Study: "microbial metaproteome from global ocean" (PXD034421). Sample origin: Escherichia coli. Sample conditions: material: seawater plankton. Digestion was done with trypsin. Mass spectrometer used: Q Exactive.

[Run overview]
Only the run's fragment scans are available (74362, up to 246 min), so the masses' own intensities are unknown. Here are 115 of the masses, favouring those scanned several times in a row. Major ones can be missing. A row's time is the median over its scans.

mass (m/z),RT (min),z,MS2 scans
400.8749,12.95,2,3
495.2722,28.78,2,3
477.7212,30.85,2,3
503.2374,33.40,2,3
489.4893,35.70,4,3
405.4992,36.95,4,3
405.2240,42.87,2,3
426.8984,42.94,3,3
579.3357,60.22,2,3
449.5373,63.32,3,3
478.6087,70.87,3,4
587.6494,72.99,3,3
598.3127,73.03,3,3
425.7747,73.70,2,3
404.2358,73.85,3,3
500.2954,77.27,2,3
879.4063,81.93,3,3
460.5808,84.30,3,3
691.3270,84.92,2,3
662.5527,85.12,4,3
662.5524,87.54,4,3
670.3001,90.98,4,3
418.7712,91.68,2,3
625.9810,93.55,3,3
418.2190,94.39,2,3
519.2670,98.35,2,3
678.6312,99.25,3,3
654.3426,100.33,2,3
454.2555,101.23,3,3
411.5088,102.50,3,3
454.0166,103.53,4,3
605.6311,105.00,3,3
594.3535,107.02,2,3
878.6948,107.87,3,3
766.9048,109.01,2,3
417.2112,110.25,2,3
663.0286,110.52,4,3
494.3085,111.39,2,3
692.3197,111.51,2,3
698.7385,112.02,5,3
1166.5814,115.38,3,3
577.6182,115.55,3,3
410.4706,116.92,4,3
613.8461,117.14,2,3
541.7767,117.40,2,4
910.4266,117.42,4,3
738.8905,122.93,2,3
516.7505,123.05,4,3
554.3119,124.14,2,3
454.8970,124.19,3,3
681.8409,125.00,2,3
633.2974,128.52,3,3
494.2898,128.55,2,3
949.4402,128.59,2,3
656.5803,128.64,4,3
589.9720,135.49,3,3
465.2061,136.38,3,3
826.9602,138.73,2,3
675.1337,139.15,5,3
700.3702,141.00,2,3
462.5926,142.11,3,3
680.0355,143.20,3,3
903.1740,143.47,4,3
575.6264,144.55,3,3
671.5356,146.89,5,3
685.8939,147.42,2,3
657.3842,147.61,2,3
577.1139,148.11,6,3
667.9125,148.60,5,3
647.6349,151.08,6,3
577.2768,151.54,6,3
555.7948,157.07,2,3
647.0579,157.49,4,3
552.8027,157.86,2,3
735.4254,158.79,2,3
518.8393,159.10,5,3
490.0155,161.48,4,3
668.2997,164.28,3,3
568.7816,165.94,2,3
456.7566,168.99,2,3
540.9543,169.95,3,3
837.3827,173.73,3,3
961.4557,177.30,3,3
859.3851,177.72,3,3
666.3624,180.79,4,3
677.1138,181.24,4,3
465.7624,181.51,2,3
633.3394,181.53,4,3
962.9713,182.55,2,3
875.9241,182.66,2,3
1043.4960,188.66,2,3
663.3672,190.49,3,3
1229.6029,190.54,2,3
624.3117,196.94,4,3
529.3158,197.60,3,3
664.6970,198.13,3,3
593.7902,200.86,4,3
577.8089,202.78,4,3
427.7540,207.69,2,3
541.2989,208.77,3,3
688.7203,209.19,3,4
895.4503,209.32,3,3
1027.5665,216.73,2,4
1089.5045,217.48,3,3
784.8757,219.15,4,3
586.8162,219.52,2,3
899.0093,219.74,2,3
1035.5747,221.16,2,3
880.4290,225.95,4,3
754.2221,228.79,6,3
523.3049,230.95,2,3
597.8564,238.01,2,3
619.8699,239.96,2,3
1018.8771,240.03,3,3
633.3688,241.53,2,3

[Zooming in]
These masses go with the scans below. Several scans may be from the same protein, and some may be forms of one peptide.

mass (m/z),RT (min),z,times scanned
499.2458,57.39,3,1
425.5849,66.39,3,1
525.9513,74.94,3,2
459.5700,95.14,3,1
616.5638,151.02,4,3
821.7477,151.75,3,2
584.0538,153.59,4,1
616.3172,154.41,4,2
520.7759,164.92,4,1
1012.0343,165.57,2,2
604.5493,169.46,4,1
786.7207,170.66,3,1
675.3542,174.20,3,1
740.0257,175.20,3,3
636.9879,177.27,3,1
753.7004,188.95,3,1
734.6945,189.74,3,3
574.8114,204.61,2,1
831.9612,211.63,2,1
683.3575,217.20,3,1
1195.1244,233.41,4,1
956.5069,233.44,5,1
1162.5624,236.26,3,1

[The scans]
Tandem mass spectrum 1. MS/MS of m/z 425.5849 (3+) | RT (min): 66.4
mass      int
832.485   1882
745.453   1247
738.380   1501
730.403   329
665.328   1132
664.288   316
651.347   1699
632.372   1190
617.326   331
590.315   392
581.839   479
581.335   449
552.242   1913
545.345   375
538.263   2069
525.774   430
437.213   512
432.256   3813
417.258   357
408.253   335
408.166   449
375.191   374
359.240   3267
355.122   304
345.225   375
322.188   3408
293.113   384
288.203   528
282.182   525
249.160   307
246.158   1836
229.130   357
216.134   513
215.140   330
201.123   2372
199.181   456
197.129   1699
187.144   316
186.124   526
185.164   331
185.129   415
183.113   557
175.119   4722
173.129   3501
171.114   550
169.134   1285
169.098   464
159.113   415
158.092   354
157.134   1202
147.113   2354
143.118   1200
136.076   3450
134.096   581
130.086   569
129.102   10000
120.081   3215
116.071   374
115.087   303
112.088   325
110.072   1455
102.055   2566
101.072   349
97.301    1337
Interpretation: LGGSKSISISVAR
Confidence: secure, 99%
Not ruled out: n/a
Interpreted peaks: y1 175.12 | y2 246.16 | y3 345.23 | y4 432.26 | y5 545.35 | y6 632.37 | y7 745.45 | y8 832.49 | y12(2+) 581.34 | b2 171.11 | b7(2+) 322.19 | b8 730.40 | y1-NH3 158.09 | y2-NH3 229.13 | a2 143.12 | immonium R-NH3 112.09 | y12(2+) isotope 581.84

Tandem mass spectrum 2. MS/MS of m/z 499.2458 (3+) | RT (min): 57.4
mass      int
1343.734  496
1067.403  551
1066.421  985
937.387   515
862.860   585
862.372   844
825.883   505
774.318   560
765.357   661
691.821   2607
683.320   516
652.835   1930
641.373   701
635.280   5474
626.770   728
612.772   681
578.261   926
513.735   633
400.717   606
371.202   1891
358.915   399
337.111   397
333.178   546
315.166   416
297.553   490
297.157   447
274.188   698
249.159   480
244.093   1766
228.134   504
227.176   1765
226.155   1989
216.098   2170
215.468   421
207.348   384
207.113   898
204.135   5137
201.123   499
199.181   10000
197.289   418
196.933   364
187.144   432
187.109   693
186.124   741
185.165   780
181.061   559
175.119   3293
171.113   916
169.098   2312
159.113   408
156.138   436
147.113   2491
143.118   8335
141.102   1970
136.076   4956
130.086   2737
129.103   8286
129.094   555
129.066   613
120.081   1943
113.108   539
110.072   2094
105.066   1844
Interpretation: ILNEMRDQYE[Carbamidomethyl]K
Confidence: favoured, 70%
Not ruled out: n/a
Interpreted peaks: y1 147.11 | y2 333.18 | y7(2+) 513.74 | y8(2+) 578.26 | y9(2+) 635.28 | y10(2+) 691.82 | b2 227.18 | y1-H2O 129.10 | y1-NH3 130.09 | y2-H2O 315.17 | y9-NH3(2+) 626.77 | y10-NH3(2+) 683.32 | a2 199.18 | immonium Y 136.08

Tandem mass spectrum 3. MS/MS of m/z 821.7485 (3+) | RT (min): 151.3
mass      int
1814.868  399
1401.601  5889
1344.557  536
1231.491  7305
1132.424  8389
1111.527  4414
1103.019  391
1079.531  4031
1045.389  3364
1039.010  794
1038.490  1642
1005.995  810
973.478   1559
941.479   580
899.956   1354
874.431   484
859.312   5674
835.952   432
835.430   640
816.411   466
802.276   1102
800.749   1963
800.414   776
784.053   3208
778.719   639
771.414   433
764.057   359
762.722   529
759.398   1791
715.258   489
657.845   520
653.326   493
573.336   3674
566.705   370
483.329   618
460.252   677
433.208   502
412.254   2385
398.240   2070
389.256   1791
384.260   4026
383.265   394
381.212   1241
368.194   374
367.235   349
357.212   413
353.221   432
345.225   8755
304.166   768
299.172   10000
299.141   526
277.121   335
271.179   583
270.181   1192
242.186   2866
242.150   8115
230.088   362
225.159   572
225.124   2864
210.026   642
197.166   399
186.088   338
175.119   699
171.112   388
Interpretation: IKFEM[Oxidation]EQNLRQGVDADIN[Deamidated]GLR
Confidence: secure, 99%
Not ruled out: n/a
Interpreted peaks: y1 175.12 | y3 345.23 | y4 460.25 | y5 573.34 | y7 759.40 | y8 874.43 | y12(2+) 657.85 | y14(2+) 771.41 | y15(2+) 835.43 | y16(2+) 899.96 | y19(2+) 1111.53 | y20(3+) 784.05 | b2 242.19 | b3 389.26 | y2-NH3 271.18 | y19-CH4SO(2+) 1079.53 | y19-NH3(2+) 1103.02 | b2-NH3 225.16 | prec-CH4SO(3+) 800.41 | prec-CH4SO(3+) isotope 800.75

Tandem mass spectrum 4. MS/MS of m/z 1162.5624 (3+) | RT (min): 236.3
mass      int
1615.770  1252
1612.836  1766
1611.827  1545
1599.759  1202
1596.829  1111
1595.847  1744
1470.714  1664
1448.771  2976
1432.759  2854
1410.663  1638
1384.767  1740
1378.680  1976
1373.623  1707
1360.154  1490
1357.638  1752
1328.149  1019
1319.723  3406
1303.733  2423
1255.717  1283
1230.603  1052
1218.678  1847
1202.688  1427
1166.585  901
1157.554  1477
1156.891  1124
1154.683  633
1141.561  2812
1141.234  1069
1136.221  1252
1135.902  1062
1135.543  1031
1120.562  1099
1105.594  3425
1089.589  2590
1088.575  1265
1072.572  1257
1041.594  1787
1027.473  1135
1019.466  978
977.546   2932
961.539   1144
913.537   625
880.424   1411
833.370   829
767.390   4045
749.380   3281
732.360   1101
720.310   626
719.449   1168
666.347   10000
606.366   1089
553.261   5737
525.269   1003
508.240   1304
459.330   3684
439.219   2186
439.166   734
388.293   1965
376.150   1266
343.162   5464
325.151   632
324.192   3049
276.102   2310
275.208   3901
Interpretation: [Gln->pyro-Glu]-QVLDNLTMEKSDLEM[Oxidation]QYETLQEELM[Oxidation]ALKK
Confidence: secure, 99%
Not ruled out: n/a
Interpreted peaks: y2 275.21 | y3 388.29 | y4 459.33 | y5 606.37 | y6 719.45 | y8 977.55 | y9 1105.59 | y10 1218.68 | y11 1319.72 | y12 1448.77 | y13 1611.83 | y22(2+) 1360.15 | y23(2+) 1410.66 | b3 324.19 | b4 439.22 | b5 553.26 | b6 666.35 | b7 767.39 | b9 1027.47 | b12 1357.64 | b13 1470.71 | b14 1599.76 | b17(2+) 1019.47 | y8-CH4SO 913.54 | y9-CH4SO 1041.59 | y9-NH3 1088.58 | y10-CH4SO 1154.68 | y12-CH4SO 1384.77 | y19-NH3(2+) 1157.55 | y22-CH4SO(2+) 1328.15 | y23-CH4SO(2+) 1378.68 | b7-H2O 749.38 | b8-H2O 880.42 | a5 525.27 | prec-CH4SO(3+) 1141.23 | prec-NH3(3+) 1156.89 | internal-M[Oxidation]Q 276.10 | internal-LDN 343.16 | internal-M[Oxidation]QY 439.17 | prec-CH4SO(3+) isotope 1141.56 | y13 isotope 1612.84

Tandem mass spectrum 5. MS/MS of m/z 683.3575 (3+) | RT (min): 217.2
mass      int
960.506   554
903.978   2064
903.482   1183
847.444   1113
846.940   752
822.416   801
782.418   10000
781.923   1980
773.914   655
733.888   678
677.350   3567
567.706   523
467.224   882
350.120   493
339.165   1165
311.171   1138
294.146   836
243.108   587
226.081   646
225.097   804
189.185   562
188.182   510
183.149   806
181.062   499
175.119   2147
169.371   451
Interpretation: QNLEPLFEQYIN[Deamidated]NLRR
Confidence: outside chance, 35%
Not ruled out: QNLEPLFEQYINN[Deamidated]LRR, outside chance, 25%; QNLEPLFEQ[Deamidated]YINNLRR, outside chance, 25%
Interpreted peaks (first sequence): y1 175.12 | y10(2+) 677.35 | y11(2+) 733.89 | y12(2+) 782.42 | y13(2+) 846.94 | y14(2+) 903.48 | y15(2+) 960.51 | b2 243.11 | b2-H2O 225.10 | b2-NH3 226.08 | b3-NH3 339.17 | b4-H2O 467.22 | y13(2+) isotope 847.44 | y14(2+) isotope 903.98

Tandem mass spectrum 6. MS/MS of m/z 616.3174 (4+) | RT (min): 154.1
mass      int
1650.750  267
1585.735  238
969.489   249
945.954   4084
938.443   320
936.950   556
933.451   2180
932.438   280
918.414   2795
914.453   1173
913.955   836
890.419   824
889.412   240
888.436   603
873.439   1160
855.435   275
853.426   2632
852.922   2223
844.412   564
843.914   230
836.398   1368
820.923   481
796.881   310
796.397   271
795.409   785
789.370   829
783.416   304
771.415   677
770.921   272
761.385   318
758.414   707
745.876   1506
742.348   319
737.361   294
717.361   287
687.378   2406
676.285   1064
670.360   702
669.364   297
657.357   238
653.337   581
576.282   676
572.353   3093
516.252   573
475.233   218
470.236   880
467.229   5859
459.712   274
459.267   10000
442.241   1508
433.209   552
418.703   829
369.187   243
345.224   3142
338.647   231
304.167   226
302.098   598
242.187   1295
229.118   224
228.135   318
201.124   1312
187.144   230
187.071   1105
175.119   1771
Against scan 3, this peptide measures about 0.98 Da lighter. Recurring here: that scan's b2, y1 and y3. Moved by the same mass, divided by the ion's charge: scan 3's y4 to 459.27, y5 to 572.35, y7 to 758.41, y8 to 873.44, y12(2+) to 657.36.
Interpretation: IKFEM[Oxidation]EQNLRQGVDADINGLR
Confidence: secure, 99%
Not ruled out: n/a
Interpreted peaks: y1 175.12 | y3 345.22 | y4 459.27 | y5 572.35 | y6 687.38 | y7 758.41 | y8 873.44 | y12(2+) 657.36 | y14(2+) 770.92 | b2 242.19 | b10(2+) 653.34 | b11(2+) 717.36 | b12(2+) 745.88 | b13(2+) 795.41 | b14(2+) 852.92 | b15(2+) 888.44 | b16(2+) 945.95 | y4-NH3 442.24 | y6-H2O 669.36 | y6-NH3 670.36 | y8-H2O 855.44 | b12-NH3(2+) 737.36 | b14-H2O(2+) 843.91 | b14-NH3(2+) 844.41 | b16-H2O(2+) 936.95 | internal-DA 187.07 | internal-DI-CO 201.12 | internal-NL 228.14 | internal-DI 229.12 | internal-DAD 302.10 | b14(2+) isotope 853.43

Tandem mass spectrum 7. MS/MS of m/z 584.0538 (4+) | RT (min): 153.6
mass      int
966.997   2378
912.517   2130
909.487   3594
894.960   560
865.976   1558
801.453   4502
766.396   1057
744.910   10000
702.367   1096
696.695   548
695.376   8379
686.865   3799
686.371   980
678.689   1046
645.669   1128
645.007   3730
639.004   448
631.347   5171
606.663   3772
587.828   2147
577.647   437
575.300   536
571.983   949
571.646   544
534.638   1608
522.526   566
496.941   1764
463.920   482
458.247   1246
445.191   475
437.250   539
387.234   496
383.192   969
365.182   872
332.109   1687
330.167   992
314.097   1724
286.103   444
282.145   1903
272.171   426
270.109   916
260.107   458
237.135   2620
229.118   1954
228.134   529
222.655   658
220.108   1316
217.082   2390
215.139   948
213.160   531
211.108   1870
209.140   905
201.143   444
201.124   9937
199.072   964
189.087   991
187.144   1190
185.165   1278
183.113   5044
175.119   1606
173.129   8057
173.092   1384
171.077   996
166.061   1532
Interpretation: EVATN[Deamidated]SELVQSGKSEISELRR
Confidence: secure, 98%
Not ruled out: n/a
Interpreted peaks: y1 175.12 | y3(2+) 222.66 | y6(2+) 387.23 | y10(2+) 587.83 | y11(2+) 631.35 | y12(2+) 695.38 | y12(3+) 463.92 | y13(2+) 744.91 | y13(3+) 496.94 | y14(2+) 801.45 | y14(3+) 534.64 | y15(2+) 865.98 | y15(3+) 577.65 | y16(2+) 909.49 | y16(3+) 606.66 | y17(2+) 967.00 | y17(3+) 645.01 | y18(3+) 678.69 | y19(3+) 702.37 | b2 229.12 | y12-H2O(2+) 686.37 | y12-NH3(2+) 686.87 | b2-H2O 211.11 | b3-H2O 282.15 | b4-H2O 383.19 | a2 201.12 | internal-AT 173.09 | internal-LV-CO 185.17 | internal-TN[Deamidated]-CO 189.09 | internal-TN[Deamidated]-H2O 199.07 | internal-LV 213.16 | internal-TN[Deamidated] 217.08 | internal-VQ 228.13 | internal-N[Deamidated]SE-H2O 314.10 | internal-SEL 330.17 | internal-N[Deamidated]SE 332.11 | internal-N[Deamidated]SEL 445.19

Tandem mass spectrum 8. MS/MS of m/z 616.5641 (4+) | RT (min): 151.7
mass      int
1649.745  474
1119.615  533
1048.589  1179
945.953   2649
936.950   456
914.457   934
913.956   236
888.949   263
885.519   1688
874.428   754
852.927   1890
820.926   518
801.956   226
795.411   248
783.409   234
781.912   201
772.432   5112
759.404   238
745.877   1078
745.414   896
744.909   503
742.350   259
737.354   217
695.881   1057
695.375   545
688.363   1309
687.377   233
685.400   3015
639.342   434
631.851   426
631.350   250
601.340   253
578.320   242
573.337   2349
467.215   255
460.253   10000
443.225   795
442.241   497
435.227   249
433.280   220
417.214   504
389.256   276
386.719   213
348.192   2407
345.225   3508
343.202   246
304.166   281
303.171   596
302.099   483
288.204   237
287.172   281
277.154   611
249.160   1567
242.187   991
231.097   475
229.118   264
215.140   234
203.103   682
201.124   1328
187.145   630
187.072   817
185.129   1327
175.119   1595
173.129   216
The same neutral mass as scan 3, at another charge and at about the same time. The peaks in common include scan 3's b2, b3, y1, y3, y4, y5, y7 and y8.
Interpretation: IKFEM[Oxidation]EQNLRQGVDADIN[Deamidated]GLR
Confidence: secure, 99%
Not ruled out: n/a
Interpreted peaks: y1 175.12 | y2 288.20 | y3 345.23 | y4 460.25 | y5 573.34 | y5(2+) 287.17 | y6 688.36 | y7 759.40 | y8 874.43 | b2 242.19 | b3 389.26 | b12(2+) 745.88 | b13(2+) 795.41 | b14(2+) 852.93 | b16(2+) 945.95 | y4-H2O 442.24 | y4-NH3 443.23 | b5-CH4SO 601.34 | b16-H2O(2+) 936.95 | internal-DA 187.07 | internal-DI-CO 201.12 | internal-DI 229.12 | internal-DAD 302.10

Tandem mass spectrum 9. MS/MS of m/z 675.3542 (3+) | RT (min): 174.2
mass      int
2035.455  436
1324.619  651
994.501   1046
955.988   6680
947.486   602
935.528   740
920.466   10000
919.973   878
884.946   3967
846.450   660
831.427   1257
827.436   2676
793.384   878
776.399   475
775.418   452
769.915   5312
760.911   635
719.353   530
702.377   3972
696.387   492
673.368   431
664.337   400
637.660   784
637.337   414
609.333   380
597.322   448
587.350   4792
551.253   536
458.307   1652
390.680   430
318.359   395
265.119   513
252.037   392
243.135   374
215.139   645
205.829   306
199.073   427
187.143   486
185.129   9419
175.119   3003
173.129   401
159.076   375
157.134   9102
Interpretation: LAADDFRLKYEN[Deamidated]EVALR
Confidence: secure, 99%
Not ruled out: n/a
Interpreted peaks: y1 175.12 | y4 458.31 | y5 587.35 | y6 702.38 | y7 831.43 | y8 994.50 | y11(2+) 696.39 | y12(2+) 769.92 | y13(2+) 827.44 | y14(2+) 884.95 | y15(2+) 920.47 | y16(2+) 955.99 | y16(3+) 637.66 | b2 185.13 | b10(2+) 597.32 | b12(2+) 719.35 | y10-H2O(2+) 609.33 | y12-H2O(2+) 760.91 | y16-NH3(2+) 947.49 | a2 157.13

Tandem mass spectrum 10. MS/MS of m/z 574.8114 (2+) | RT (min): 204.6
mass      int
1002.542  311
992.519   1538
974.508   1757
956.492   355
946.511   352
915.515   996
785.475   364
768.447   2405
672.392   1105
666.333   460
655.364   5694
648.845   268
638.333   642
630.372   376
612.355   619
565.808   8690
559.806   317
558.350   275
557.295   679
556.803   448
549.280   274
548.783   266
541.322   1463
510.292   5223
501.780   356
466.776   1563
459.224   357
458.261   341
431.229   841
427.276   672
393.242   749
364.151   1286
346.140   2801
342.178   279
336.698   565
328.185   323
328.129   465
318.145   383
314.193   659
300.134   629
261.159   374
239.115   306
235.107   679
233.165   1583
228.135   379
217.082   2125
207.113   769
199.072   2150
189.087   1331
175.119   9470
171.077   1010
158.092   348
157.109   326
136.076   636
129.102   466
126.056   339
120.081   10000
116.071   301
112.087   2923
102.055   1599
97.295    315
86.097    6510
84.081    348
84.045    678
Interpretation: ESFINNLRR
Confidence: secure, 99%
Not ruled out: n/a
Interpreted peaks: y1 175.12 | y4 558.35 | y5 672.39 | y5(2+) 336.70 | y6 785.48 | y6(2+) 393.24 | y7(2+) 466.78 | y8(2+) 510.29 | b2 217.08 | b3 364.15 | b8 974.51 | y1-H2O 157.11 | y1-NH3 158.09 | y2-NH3 314.19 | y3-NH3 427.28 | y4-NH3 541.32 | y5-NH3 655.36 | y5-NH3(2+) 328.19 | y6-NH3 768.45 | y7-NH3 915.52 | y7-NH3(2+) 458.26 | y8-NH3 1002.54 | y8-NH3(2+) 501.78 | b2-H2O 199.07 | b3-H2O 346.14 | b4-H2O 459.22 | b8-H2O 956.49 | a1 102.06 | a2 189.09 | a8 946.51 | prec-H2O(2+) 565.81 | internal-SF-CO 207.11 | internal-IN 228.14 | internal-FI-CO 233.17 | internal-SF 235.11 | internal-FI 261.16 | internal-INN 342.18 | immonium E-H2O 84.05 | immonium L/I 86.10 | immonium R-NH3 112.09 | immonium F 120.08

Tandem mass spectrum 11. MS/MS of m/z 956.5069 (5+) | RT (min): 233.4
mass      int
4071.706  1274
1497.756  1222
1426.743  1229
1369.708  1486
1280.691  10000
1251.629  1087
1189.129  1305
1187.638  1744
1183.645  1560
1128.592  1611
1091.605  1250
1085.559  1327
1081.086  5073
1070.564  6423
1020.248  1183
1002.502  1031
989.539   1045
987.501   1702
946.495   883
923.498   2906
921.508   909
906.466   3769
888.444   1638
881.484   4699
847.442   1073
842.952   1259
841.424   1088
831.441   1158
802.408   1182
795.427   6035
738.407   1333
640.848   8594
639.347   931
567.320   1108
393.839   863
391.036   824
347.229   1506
Interpretation: FLEQQNQVLQTKWELLQQM[Oxidation]NVGTRPINLEPIFQGYIDSLK via the M+3 peak
Confidence: favoured, 75%
Not ruled out: n/a
Interpreted peaks: y3 347.23 | y6 738.41 | y7 795.43 | y8 923.50 | y9 1070.56 | y10 1183.65 | y11 1280.69 | y11(2+) 640.85 | y19(2+) 1081.09 | y21(2+) 1187.64 | b8 987.50 | y8-NH3 906.47 | internal-PINLE 567.32

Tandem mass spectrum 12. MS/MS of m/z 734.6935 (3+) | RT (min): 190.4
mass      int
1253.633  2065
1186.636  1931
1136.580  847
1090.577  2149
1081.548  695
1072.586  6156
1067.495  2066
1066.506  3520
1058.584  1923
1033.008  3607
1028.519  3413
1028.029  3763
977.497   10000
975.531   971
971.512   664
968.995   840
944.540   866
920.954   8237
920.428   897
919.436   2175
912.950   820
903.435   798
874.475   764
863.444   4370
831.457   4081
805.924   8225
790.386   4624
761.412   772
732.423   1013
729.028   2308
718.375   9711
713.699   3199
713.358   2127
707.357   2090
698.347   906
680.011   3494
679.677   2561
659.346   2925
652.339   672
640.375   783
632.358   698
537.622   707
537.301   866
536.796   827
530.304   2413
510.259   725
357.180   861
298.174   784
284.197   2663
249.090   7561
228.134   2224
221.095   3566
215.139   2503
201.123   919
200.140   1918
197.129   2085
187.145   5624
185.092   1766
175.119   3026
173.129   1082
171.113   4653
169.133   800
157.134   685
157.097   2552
Interpretation: M[Oxidation]TLDDFRIKFEMEQNLR
Confidence: secure, 99%
Not ruled out: n/a
Interpreted peaks: y1 175.12 | y4 530.30 | y5 659.35 | y6 790.39 | y7 919.44 | y8 1066.51 | y12(2+) 805.92 | y13(2+) 863.44 | y14(2+) 920.95 | y15(2+) 977.50 | y16(2+) 1028.03 | b2 249.09 | b9 1136.58 | y15-NH3(2+) 969.00 | b2-CH4SO 185.09 | b3-CH4SO 298.17 | b9-CH4SO 1072.59 | a2 221.10 | prec-CH4SO(3+) 713.36 | prec-NH3(3+) 729.03 | internal-TL-CO 187.15 | internal-TL-H2O 197.13 | internal-NL-CO 200.14 | internal-TL 215.14 | internal-NL 228.13 | prec-CH4SO(3+) isotope 713.70

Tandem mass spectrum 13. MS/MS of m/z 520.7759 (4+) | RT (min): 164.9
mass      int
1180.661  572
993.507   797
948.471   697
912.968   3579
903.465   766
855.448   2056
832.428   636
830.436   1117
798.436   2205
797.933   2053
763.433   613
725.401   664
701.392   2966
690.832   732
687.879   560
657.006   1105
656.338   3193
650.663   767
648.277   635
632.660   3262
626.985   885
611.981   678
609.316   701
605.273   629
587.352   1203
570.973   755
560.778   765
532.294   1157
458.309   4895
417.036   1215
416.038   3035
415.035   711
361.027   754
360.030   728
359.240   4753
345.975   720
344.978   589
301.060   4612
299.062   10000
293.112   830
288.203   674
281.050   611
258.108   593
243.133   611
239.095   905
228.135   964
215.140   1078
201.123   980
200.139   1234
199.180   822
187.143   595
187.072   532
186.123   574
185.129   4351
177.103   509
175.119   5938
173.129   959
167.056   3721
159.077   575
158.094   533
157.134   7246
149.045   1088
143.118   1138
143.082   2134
Against scan 9, the neutral mass is about 56.03 Da heavier. The peaks in common include scan 9's b2, y1, y4 and y5. Moved by the same mass, divided by the ion's charge: scan 9's y12(2+) to 797.93, y13(2+) to 855.45, y14(2+) to 912.97, y16(3+) to 656.34.
Interpretation: LAADDFRLK[Carbamidomethyl]YENEVALR
Confidence: favoured, 70%
Not ruled out: n/a
Interpreted peaks: y1 175.12 | y2 288.20 | y3 359.24 | y4 458.31 | y5 587.35 | y6 701.39 | y7 830.44 | y8 993.51 | y12(2+) 797.93 | y12(3+) 532.29 | y13(2+) 855.45 | y14(2+) 912.97 | y15(3+) 632.66 | y16(3+) 656.34 | b2 185.13 | y1-NH3 158.09 | a2 157.13 | internal-AA 143.08 | internal-AD-CO 159.08 | internal-AD 187.07 | internal-AAD 258.11 | internal-YE 293.11 | y12(2+) isotope 798.44

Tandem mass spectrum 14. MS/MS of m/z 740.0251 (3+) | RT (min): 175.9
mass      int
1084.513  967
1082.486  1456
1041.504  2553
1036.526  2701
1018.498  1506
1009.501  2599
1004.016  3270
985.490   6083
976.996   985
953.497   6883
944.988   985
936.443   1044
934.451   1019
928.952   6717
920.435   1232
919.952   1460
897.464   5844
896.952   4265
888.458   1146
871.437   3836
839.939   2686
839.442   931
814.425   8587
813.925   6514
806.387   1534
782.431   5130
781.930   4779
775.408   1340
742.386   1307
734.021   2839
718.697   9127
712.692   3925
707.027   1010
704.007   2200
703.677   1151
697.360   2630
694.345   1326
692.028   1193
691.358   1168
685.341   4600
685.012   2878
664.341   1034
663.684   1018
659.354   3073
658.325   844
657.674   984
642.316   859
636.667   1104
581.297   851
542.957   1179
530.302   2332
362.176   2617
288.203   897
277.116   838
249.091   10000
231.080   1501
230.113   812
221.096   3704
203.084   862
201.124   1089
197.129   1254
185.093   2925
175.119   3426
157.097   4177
Relative to scan 12, this peptide measures about 15.99 Da heavier. Shared peaks include scan 12's b2, y1, y4 and y5. Shifted by that mass, divided by the ion's charge: scan 12's y6 to 806.39, y8 to 1082.49, y12(2+) to 813.93, y13(2+) to 871.44, y14(2+) to 928.95.
Interpretation: M[Oxidation]TLDDFRIKFEM[Oxidation]EQNLR
Confidence: secure, 99%
Not ruled out: n/a
Interpreted peaks: y1 175.12 | y2 288.20 | y4 530.30 | y5 659.35 | y6 806.39 | y8 1082.49 | y12(2+) 813.93 | y13(2+) 871.44 | y14(2+) 928.95 | y15(2+) 985.49 | b2 249.09 | b3 362.18 | b10(2+) 642.32 | y6-CH4SO 742.39 | y8-CH4SO 1018.50 | y12-CH4SO(2+) 781.93 | y13-CH4SO(2+) 839.44 | y14-CH4SO(2+) 896.95 | y14-H2O(2+) 919.95 | y14-NH3(2+) 920.44 | y15-CH4SO(2+) 953.50 | y15-NH3(2+) 977.00 | b2-CH4SO 185.09 | b2-H2O 231.08 | a2 221.10 | prec-CH4SO(3+) 718.70 | prec-H2O(3+) 734.02 | y12-CH4SO(2+) isotope 782.43 | y12(2+) isotope 814.43

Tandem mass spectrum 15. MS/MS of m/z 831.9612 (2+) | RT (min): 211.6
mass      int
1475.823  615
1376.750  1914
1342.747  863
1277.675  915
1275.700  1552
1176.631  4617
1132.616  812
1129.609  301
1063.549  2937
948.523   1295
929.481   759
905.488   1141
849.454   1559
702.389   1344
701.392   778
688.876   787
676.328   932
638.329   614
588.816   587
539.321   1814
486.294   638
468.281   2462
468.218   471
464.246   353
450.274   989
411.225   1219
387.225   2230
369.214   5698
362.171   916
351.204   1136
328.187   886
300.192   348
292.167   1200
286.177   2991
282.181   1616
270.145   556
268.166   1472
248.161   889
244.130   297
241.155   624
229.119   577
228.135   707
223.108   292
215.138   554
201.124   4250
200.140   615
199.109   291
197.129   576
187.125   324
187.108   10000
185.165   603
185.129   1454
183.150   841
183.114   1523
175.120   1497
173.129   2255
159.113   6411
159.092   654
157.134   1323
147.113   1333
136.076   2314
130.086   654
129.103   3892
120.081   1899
Interpretation: SVVTVIDVFYKYTK via the M+1 peak
Confidence: secure, 99%
Not ruled out: n/a
Interpreted peaks: y1 147.11 | y2 248.16 | y3 411.23 | y4 539.32 | y5 702.39 | y6 849.45 | y7 948.52 | y8 1063.55 | y9 1176.63 | y9(2+) 588.82 | y10 1275.70 | y11 1376.75 | y11(2+) 688.88 | y12 1475.82 | b2 187.11 | b3 286.18 | b4 387.23 | b5 486.29 | y1-H2O 129.10 | y1-NH3 130.09 | b3-H2O 268.17 | b4-H2O 369.21 | b5-H2O 468.28 | a2 159.11 | internal-VT-CO 173.13 | internal-VT-H2O 183.11 | internal-VT 201.12 | internal-ID 229.12 | internal-VVT-H2O 282.18 | internal-YK 292.17 | internal-VVT 300.19 | internal-VID 328.19 | internal-DVF 362.17 | immonium F 120.08 | immonium Y 136.08

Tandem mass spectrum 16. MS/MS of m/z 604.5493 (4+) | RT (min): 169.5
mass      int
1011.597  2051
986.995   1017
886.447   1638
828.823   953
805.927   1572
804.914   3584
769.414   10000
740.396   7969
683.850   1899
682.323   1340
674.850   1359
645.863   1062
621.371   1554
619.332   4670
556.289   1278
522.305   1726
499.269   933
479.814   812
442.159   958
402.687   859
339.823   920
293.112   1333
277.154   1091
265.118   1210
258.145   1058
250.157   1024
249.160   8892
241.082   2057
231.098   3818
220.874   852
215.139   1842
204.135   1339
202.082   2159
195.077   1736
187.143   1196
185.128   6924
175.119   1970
Interpretation: ALEESNYELEGKIK[Carbamidomethyl]EWYEK
Confidence: outside chance, 15%
Not ruled out: ALEESNYELEGK[Carbamidomethyl]IKEWYEK, outside chance, 10%; ALEESNYELEGKIKEWYEK[Carbamidomethyl], outside chance, 5%
Interpreted peaks (first sequence): y9(2+) 619.33 | y10(2+) 683.85 | y11(2+) 740.40 | y12(2+) 804.91 | y13(2+) 886.45 | y15(2+) 987.00 | b2 185.13 | b12(2+) 682.32 | y2-H2O 258.15 | y10-H2O(2+) 674.85

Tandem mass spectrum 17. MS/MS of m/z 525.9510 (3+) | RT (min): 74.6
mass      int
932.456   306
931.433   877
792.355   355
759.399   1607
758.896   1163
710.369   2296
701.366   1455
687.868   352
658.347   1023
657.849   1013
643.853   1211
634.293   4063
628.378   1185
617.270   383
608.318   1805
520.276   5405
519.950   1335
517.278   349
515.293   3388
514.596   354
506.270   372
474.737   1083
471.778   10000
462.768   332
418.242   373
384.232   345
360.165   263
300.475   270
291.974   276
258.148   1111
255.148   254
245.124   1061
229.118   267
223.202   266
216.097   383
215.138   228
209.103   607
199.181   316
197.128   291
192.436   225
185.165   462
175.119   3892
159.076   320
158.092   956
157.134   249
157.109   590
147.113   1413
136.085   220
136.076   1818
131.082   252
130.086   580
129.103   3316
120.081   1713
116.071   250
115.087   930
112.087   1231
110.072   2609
Interpretation: RGFSAN[Deamidated]SARLPGVSR
Confidence: secure, 98%
Not ruled out: n/a
Interpreted peaks: y1 175.12 | y4 418.24 | y5 515.29 | y5(2+) 258.15 | y6 628.38 | y9(2+) 471.78 | y14(2+) 710.37 | b6 634.29 | b8 792.36 | b9(2+) 474.74 | b12(2+) 608.32 | b13(2+) 657.85 | b14(2+) 701.37 | y1-H2O 157.11 | y1-NH3 158.09 | y2-NH3 245.12 | y7-NH3(2+) 384.23 | y9-H2O(2+) 462.77 | b6-NH3 617.27 | b9-NH3 931.43 | prec-H2O(3+) 519.95 | prec-NH3(3+) 520.28 | internal-SA-CO 131.08 | internal-SA 159.08 | immonium R-NH3 112.09 | immonium F 120.08 | b13(2+) isotope 658.35

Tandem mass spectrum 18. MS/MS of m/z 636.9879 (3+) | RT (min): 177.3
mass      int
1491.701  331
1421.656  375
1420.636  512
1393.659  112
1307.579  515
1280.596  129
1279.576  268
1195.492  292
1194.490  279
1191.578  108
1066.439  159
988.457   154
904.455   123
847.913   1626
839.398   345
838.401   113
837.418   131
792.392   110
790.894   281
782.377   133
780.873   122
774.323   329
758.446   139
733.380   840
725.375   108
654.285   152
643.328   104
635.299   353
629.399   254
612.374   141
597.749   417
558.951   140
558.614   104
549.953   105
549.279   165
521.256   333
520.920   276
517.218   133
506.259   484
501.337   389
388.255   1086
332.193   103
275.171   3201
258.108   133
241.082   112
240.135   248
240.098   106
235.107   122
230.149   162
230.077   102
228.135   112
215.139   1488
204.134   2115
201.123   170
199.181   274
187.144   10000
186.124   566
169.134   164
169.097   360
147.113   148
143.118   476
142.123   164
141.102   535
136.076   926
Interpretation: not identified

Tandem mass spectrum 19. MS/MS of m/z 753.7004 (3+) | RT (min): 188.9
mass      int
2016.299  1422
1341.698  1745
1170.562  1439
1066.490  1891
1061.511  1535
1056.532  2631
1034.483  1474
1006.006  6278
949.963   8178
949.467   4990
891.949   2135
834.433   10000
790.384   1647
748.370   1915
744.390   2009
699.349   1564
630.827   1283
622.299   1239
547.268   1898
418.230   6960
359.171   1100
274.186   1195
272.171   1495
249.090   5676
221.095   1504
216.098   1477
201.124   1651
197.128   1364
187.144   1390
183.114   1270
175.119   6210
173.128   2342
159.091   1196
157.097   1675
Against scan 14, the neutral mass is about 41.03 Da heavier. The peaks in common include scan 14's b2 and y1. Moved by the same mass, divided by the ion's charge: scan 14's y12(2+) to 834.43, y13(2+) to 891.95, y14(2+) to 949.47, y15(2+) to 1006.01.
Interpretation: M[Oxidation]TLDDFRIK[Carbamidomethyl]FEMEQNLR
Confidence: favoured, 70%
Not ruled out: n/a
Interpreted peaks: y1 175.12 | y6 790.38 | y8 1066.49 | y12(2+) 834.43 | y13(2+) 891.95 | y14(2+) 949.47 | y15(2+) 1006.01 | y16(2+) 1056.53 | b2 249.09 | b16-NH3(2+) 1034.48 | a2 221.10 | y14(2+) isotope 949.96

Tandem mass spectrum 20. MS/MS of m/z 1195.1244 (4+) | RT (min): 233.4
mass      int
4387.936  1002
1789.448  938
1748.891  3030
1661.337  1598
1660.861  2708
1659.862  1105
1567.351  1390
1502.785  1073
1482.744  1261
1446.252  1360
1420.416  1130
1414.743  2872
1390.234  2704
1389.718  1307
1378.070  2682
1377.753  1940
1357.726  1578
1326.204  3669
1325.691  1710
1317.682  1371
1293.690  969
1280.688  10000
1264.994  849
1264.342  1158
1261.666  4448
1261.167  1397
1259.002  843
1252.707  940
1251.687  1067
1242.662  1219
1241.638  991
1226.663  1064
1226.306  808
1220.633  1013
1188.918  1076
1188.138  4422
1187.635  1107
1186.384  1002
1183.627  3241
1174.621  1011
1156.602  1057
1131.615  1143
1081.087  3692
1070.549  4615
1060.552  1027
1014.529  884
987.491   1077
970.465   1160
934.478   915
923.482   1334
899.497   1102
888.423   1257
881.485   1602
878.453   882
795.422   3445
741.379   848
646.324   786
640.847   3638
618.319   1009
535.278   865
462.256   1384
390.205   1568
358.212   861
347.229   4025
Interpretation: FLEQQNQVLQTKWELLQQM[Oxidation]N[Deamidated]VGTRPINLEPIFQGYIDSLK via the M+1 peak
Confidence: uncertain, 60%
Not ruled out: FLEQQNQVLQTKWELLQQ[Deamidated]M[Oxidation]NVGTRPINLEPIFQGYIDSLK via the M+1 peak, outside chance, 20%
Interpreted peaks (first sequence): y3 347.23 | y4 462.26 | y7 795.42 | y8 923.48 | y9 1070.55 | y10 1183.63 | y11 1280.69 | y11(2+) 640.85 | y19(2+) 1081.09 | y21(2+) 1188.14 | y22(2+) 1261.67 | y23(2+) 1325.69 | y24(2+) 1389.72 | y25(2+) 1446.25 | y26(2+) 1502.79 | y31(3+) 1226.31 | y36(3+) 1420.42 | b3 390.21 | b5 646.32 | b7 888.42 | b8 987.49 | b29(2+) 1748.89 | y23-CH4SO(2+) 1293.69 | b8-NH3 970.47 | b14-NH3(2+) 878.45 | b15-H2O(2+) 934.48 | internal-PIF 358.21 | y23(2+) isotope 1326.20

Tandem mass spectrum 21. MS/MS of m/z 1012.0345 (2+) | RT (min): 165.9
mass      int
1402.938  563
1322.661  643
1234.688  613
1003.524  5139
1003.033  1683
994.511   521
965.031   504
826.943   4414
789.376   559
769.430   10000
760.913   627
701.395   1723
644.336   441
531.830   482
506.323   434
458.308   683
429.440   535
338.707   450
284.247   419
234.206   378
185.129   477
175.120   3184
Against scan 9, this peptide measures about 0.99 Da lighter. Recurring here: that scan's b2, y1 and y4. Shifted by that mass, divided by the ion's charge: that scan's y6 to 701.40, y12(2+) to 769.43, y13(2+) to 826.94.
Interpretation: LAADDFRLKYENEVALR
Confidence: probable, 90%
Not ruled out: n/a
Interpreted peaks: y1 175.12 | y4 458.31 | y6 701.40 | y10 1234.69 | y12(2+) 769.43 | y13(2+) 826.94 | b2 185.13 | b11 1322.66 | y12-NH3(2+) 760.91 | prec-H2O(2+) 1003.03 | prec-NH3(2+) 1003.52

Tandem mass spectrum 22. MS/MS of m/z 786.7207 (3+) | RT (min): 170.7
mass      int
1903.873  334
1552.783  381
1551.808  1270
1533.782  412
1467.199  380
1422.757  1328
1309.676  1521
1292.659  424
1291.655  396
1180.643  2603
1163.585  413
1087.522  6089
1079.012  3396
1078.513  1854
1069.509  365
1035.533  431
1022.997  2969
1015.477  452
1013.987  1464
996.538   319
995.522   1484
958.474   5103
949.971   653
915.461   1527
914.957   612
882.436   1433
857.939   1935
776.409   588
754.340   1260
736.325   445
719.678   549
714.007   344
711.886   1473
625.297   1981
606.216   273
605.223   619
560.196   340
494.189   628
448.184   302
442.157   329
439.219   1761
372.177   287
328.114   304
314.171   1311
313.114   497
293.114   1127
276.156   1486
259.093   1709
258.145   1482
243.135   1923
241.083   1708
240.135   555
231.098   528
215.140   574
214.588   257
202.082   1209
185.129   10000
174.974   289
Interpretation: ALEESNYELEGKIKEWYEK
Confidence: secure, 99%
Not ruled out: n/a
Interpreted peaks: y2 276.16 | y3 439.22 | y4 625.30 | y5 754.34 | y6 882.44 | y7 995.52 | y9 1180.64 | y10 1309.68 | y11 1422.76 | y11(2+) 711.89 | y12 1551.81 | y12(2+) 776.41 | y13(2+) 857.94 | y14(2+) 914.96 | y15(2+) 958.47 | y16(2+) 1023.00 | y17(2+) 1087.52 | b2 185.13 | b3 314.17 | y2-H2O 258.15 | y5-H2O 736.33 | y10-NH3 1292.66 | y12-H2O 1533.78 | y15-NH3(2+) 949.97 | y16-H2O(2+) 1013.99 | y17-H2O(2+) 1078.51 | y17-NH3(2+) 1079.01 | internal-SN 202.08 | internal-LE-CO 215.14 | internal-EE-CO 231.10 | internal-EE-H2O 241.08 | internal-LE 243.14 | internal-EE 259.09 | internal-YE 293.11 | internal-LEE 372.18 | internal-ESNY 494.19

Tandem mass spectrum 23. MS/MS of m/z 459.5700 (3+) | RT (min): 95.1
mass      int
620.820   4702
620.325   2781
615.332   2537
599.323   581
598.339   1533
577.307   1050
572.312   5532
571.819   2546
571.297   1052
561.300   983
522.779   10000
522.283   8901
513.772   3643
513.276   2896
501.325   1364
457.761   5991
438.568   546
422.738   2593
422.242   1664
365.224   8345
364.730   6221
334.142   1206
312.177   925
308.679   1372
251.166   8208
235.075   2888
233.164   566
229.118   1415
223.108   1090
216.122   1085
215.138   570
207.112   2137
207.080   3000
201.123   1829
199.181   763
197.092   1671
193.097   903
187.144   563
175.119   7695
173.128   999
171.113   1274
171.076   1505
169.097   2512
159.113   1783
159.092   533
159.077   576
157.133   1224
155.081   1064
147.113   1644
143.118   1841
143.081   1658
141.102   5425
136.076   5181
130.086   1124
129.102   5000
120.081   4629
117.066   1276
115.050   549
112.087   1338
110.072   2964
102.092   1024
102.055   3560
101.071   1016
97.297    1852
Interpretation: M[Oxidation]SVEADINGLRR
Confidence: secure, 99%
Not ruled out: n/a
Interpreted peaks: y1 175.12 | y4 501.33 | y4(2+) 251.17 | y6(2+) 364.73 | y7(2+) 422.24 | y8(2+) 457.76 | y9(2+) 522.28 | y10(2+) 571.82 | y11(2+) 615.33 | b2 235.08 | b3 334.14 | y5-NH3 598.34 | y9-H2O(2+) 513.28 | y9-NH3(2+) 513.77 | b2-CH4SO 171.08 | a2 207.08 | immonium E 102.06 | immonium R-NH3 112.09

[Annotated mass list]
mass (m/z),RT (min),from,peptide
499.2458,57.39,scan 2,ILNEMRDQYE[Carbamidomethyl]K (uncertain)
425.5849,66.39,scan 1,LGGSKSISISVAR
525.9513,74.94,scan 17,RGFSAN[Deamidated]SARLPGVSR
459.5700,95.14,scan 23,M[Oxidation]SVEADINGLRR
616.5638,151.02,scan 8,IKFEM[Oxidation]EQNLRQGVDADIN[Deamidated]GLR
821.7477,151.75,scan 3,IKFEM[Oxidation]EQNLRQGVDADIN[Deamidated]GLR
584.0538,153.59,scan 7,EVATN[Deamidated]SELVQSGKSEISELRR
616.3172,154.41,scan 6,IKFEM[Oxidation]EQNLRQGVDADINGLR
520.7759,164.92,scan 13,LAADDFRLK[Carbamidomethyl]YENEVALR (uncertain)
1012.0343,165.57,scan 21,LAADDFRLKYENEVALR
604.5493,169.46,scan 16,ALEESNYELEGKIK[Carbamidomethyl]EWYEK (only a guess)
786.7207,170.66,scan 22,ALEESNYELEGKIKEWYEK
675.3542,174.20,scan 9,LAADDFRLKYEN[Deamidated]EVALR
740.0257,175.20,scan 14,M[Oxidation]TLDDFRIKFEM[Oxidation]EQNLR
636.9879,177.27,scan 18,unknown
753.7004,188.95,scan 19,M[Oxidation]TLDDFRIK[Carbamidomethyl]FEMEQNLR (uncertain)
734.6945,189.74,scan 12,M[Oxidation]TLDDFRIKFEMEQNLR
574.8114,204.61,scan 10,ESFINNLRR
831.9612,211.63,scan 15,SVVTVIDVFYKYTK via the M+1 peak
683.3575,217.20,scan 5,QNLEPLFEQYIN[Deamidated]NLRR (site uncertain)
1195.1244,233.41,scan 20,FLEQQNQVLQTKWELLQQM[Oxidation]N[Deamidated]VGTRPINLEPIFQGYIDSLK via the M+1 peak (uncertain)
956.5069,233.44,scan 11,FLEQQNQVLQTKWELLQQM[Oxidation]NVGTRPINLEPIFQGYIDSLK via the M+3 peak (uncertain)
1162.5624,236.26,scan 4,[Gln->pyro-Glu]-QVLDNLTMEKSDLEM[Oxidation]QYETLQEELM[Oxidation]ALKK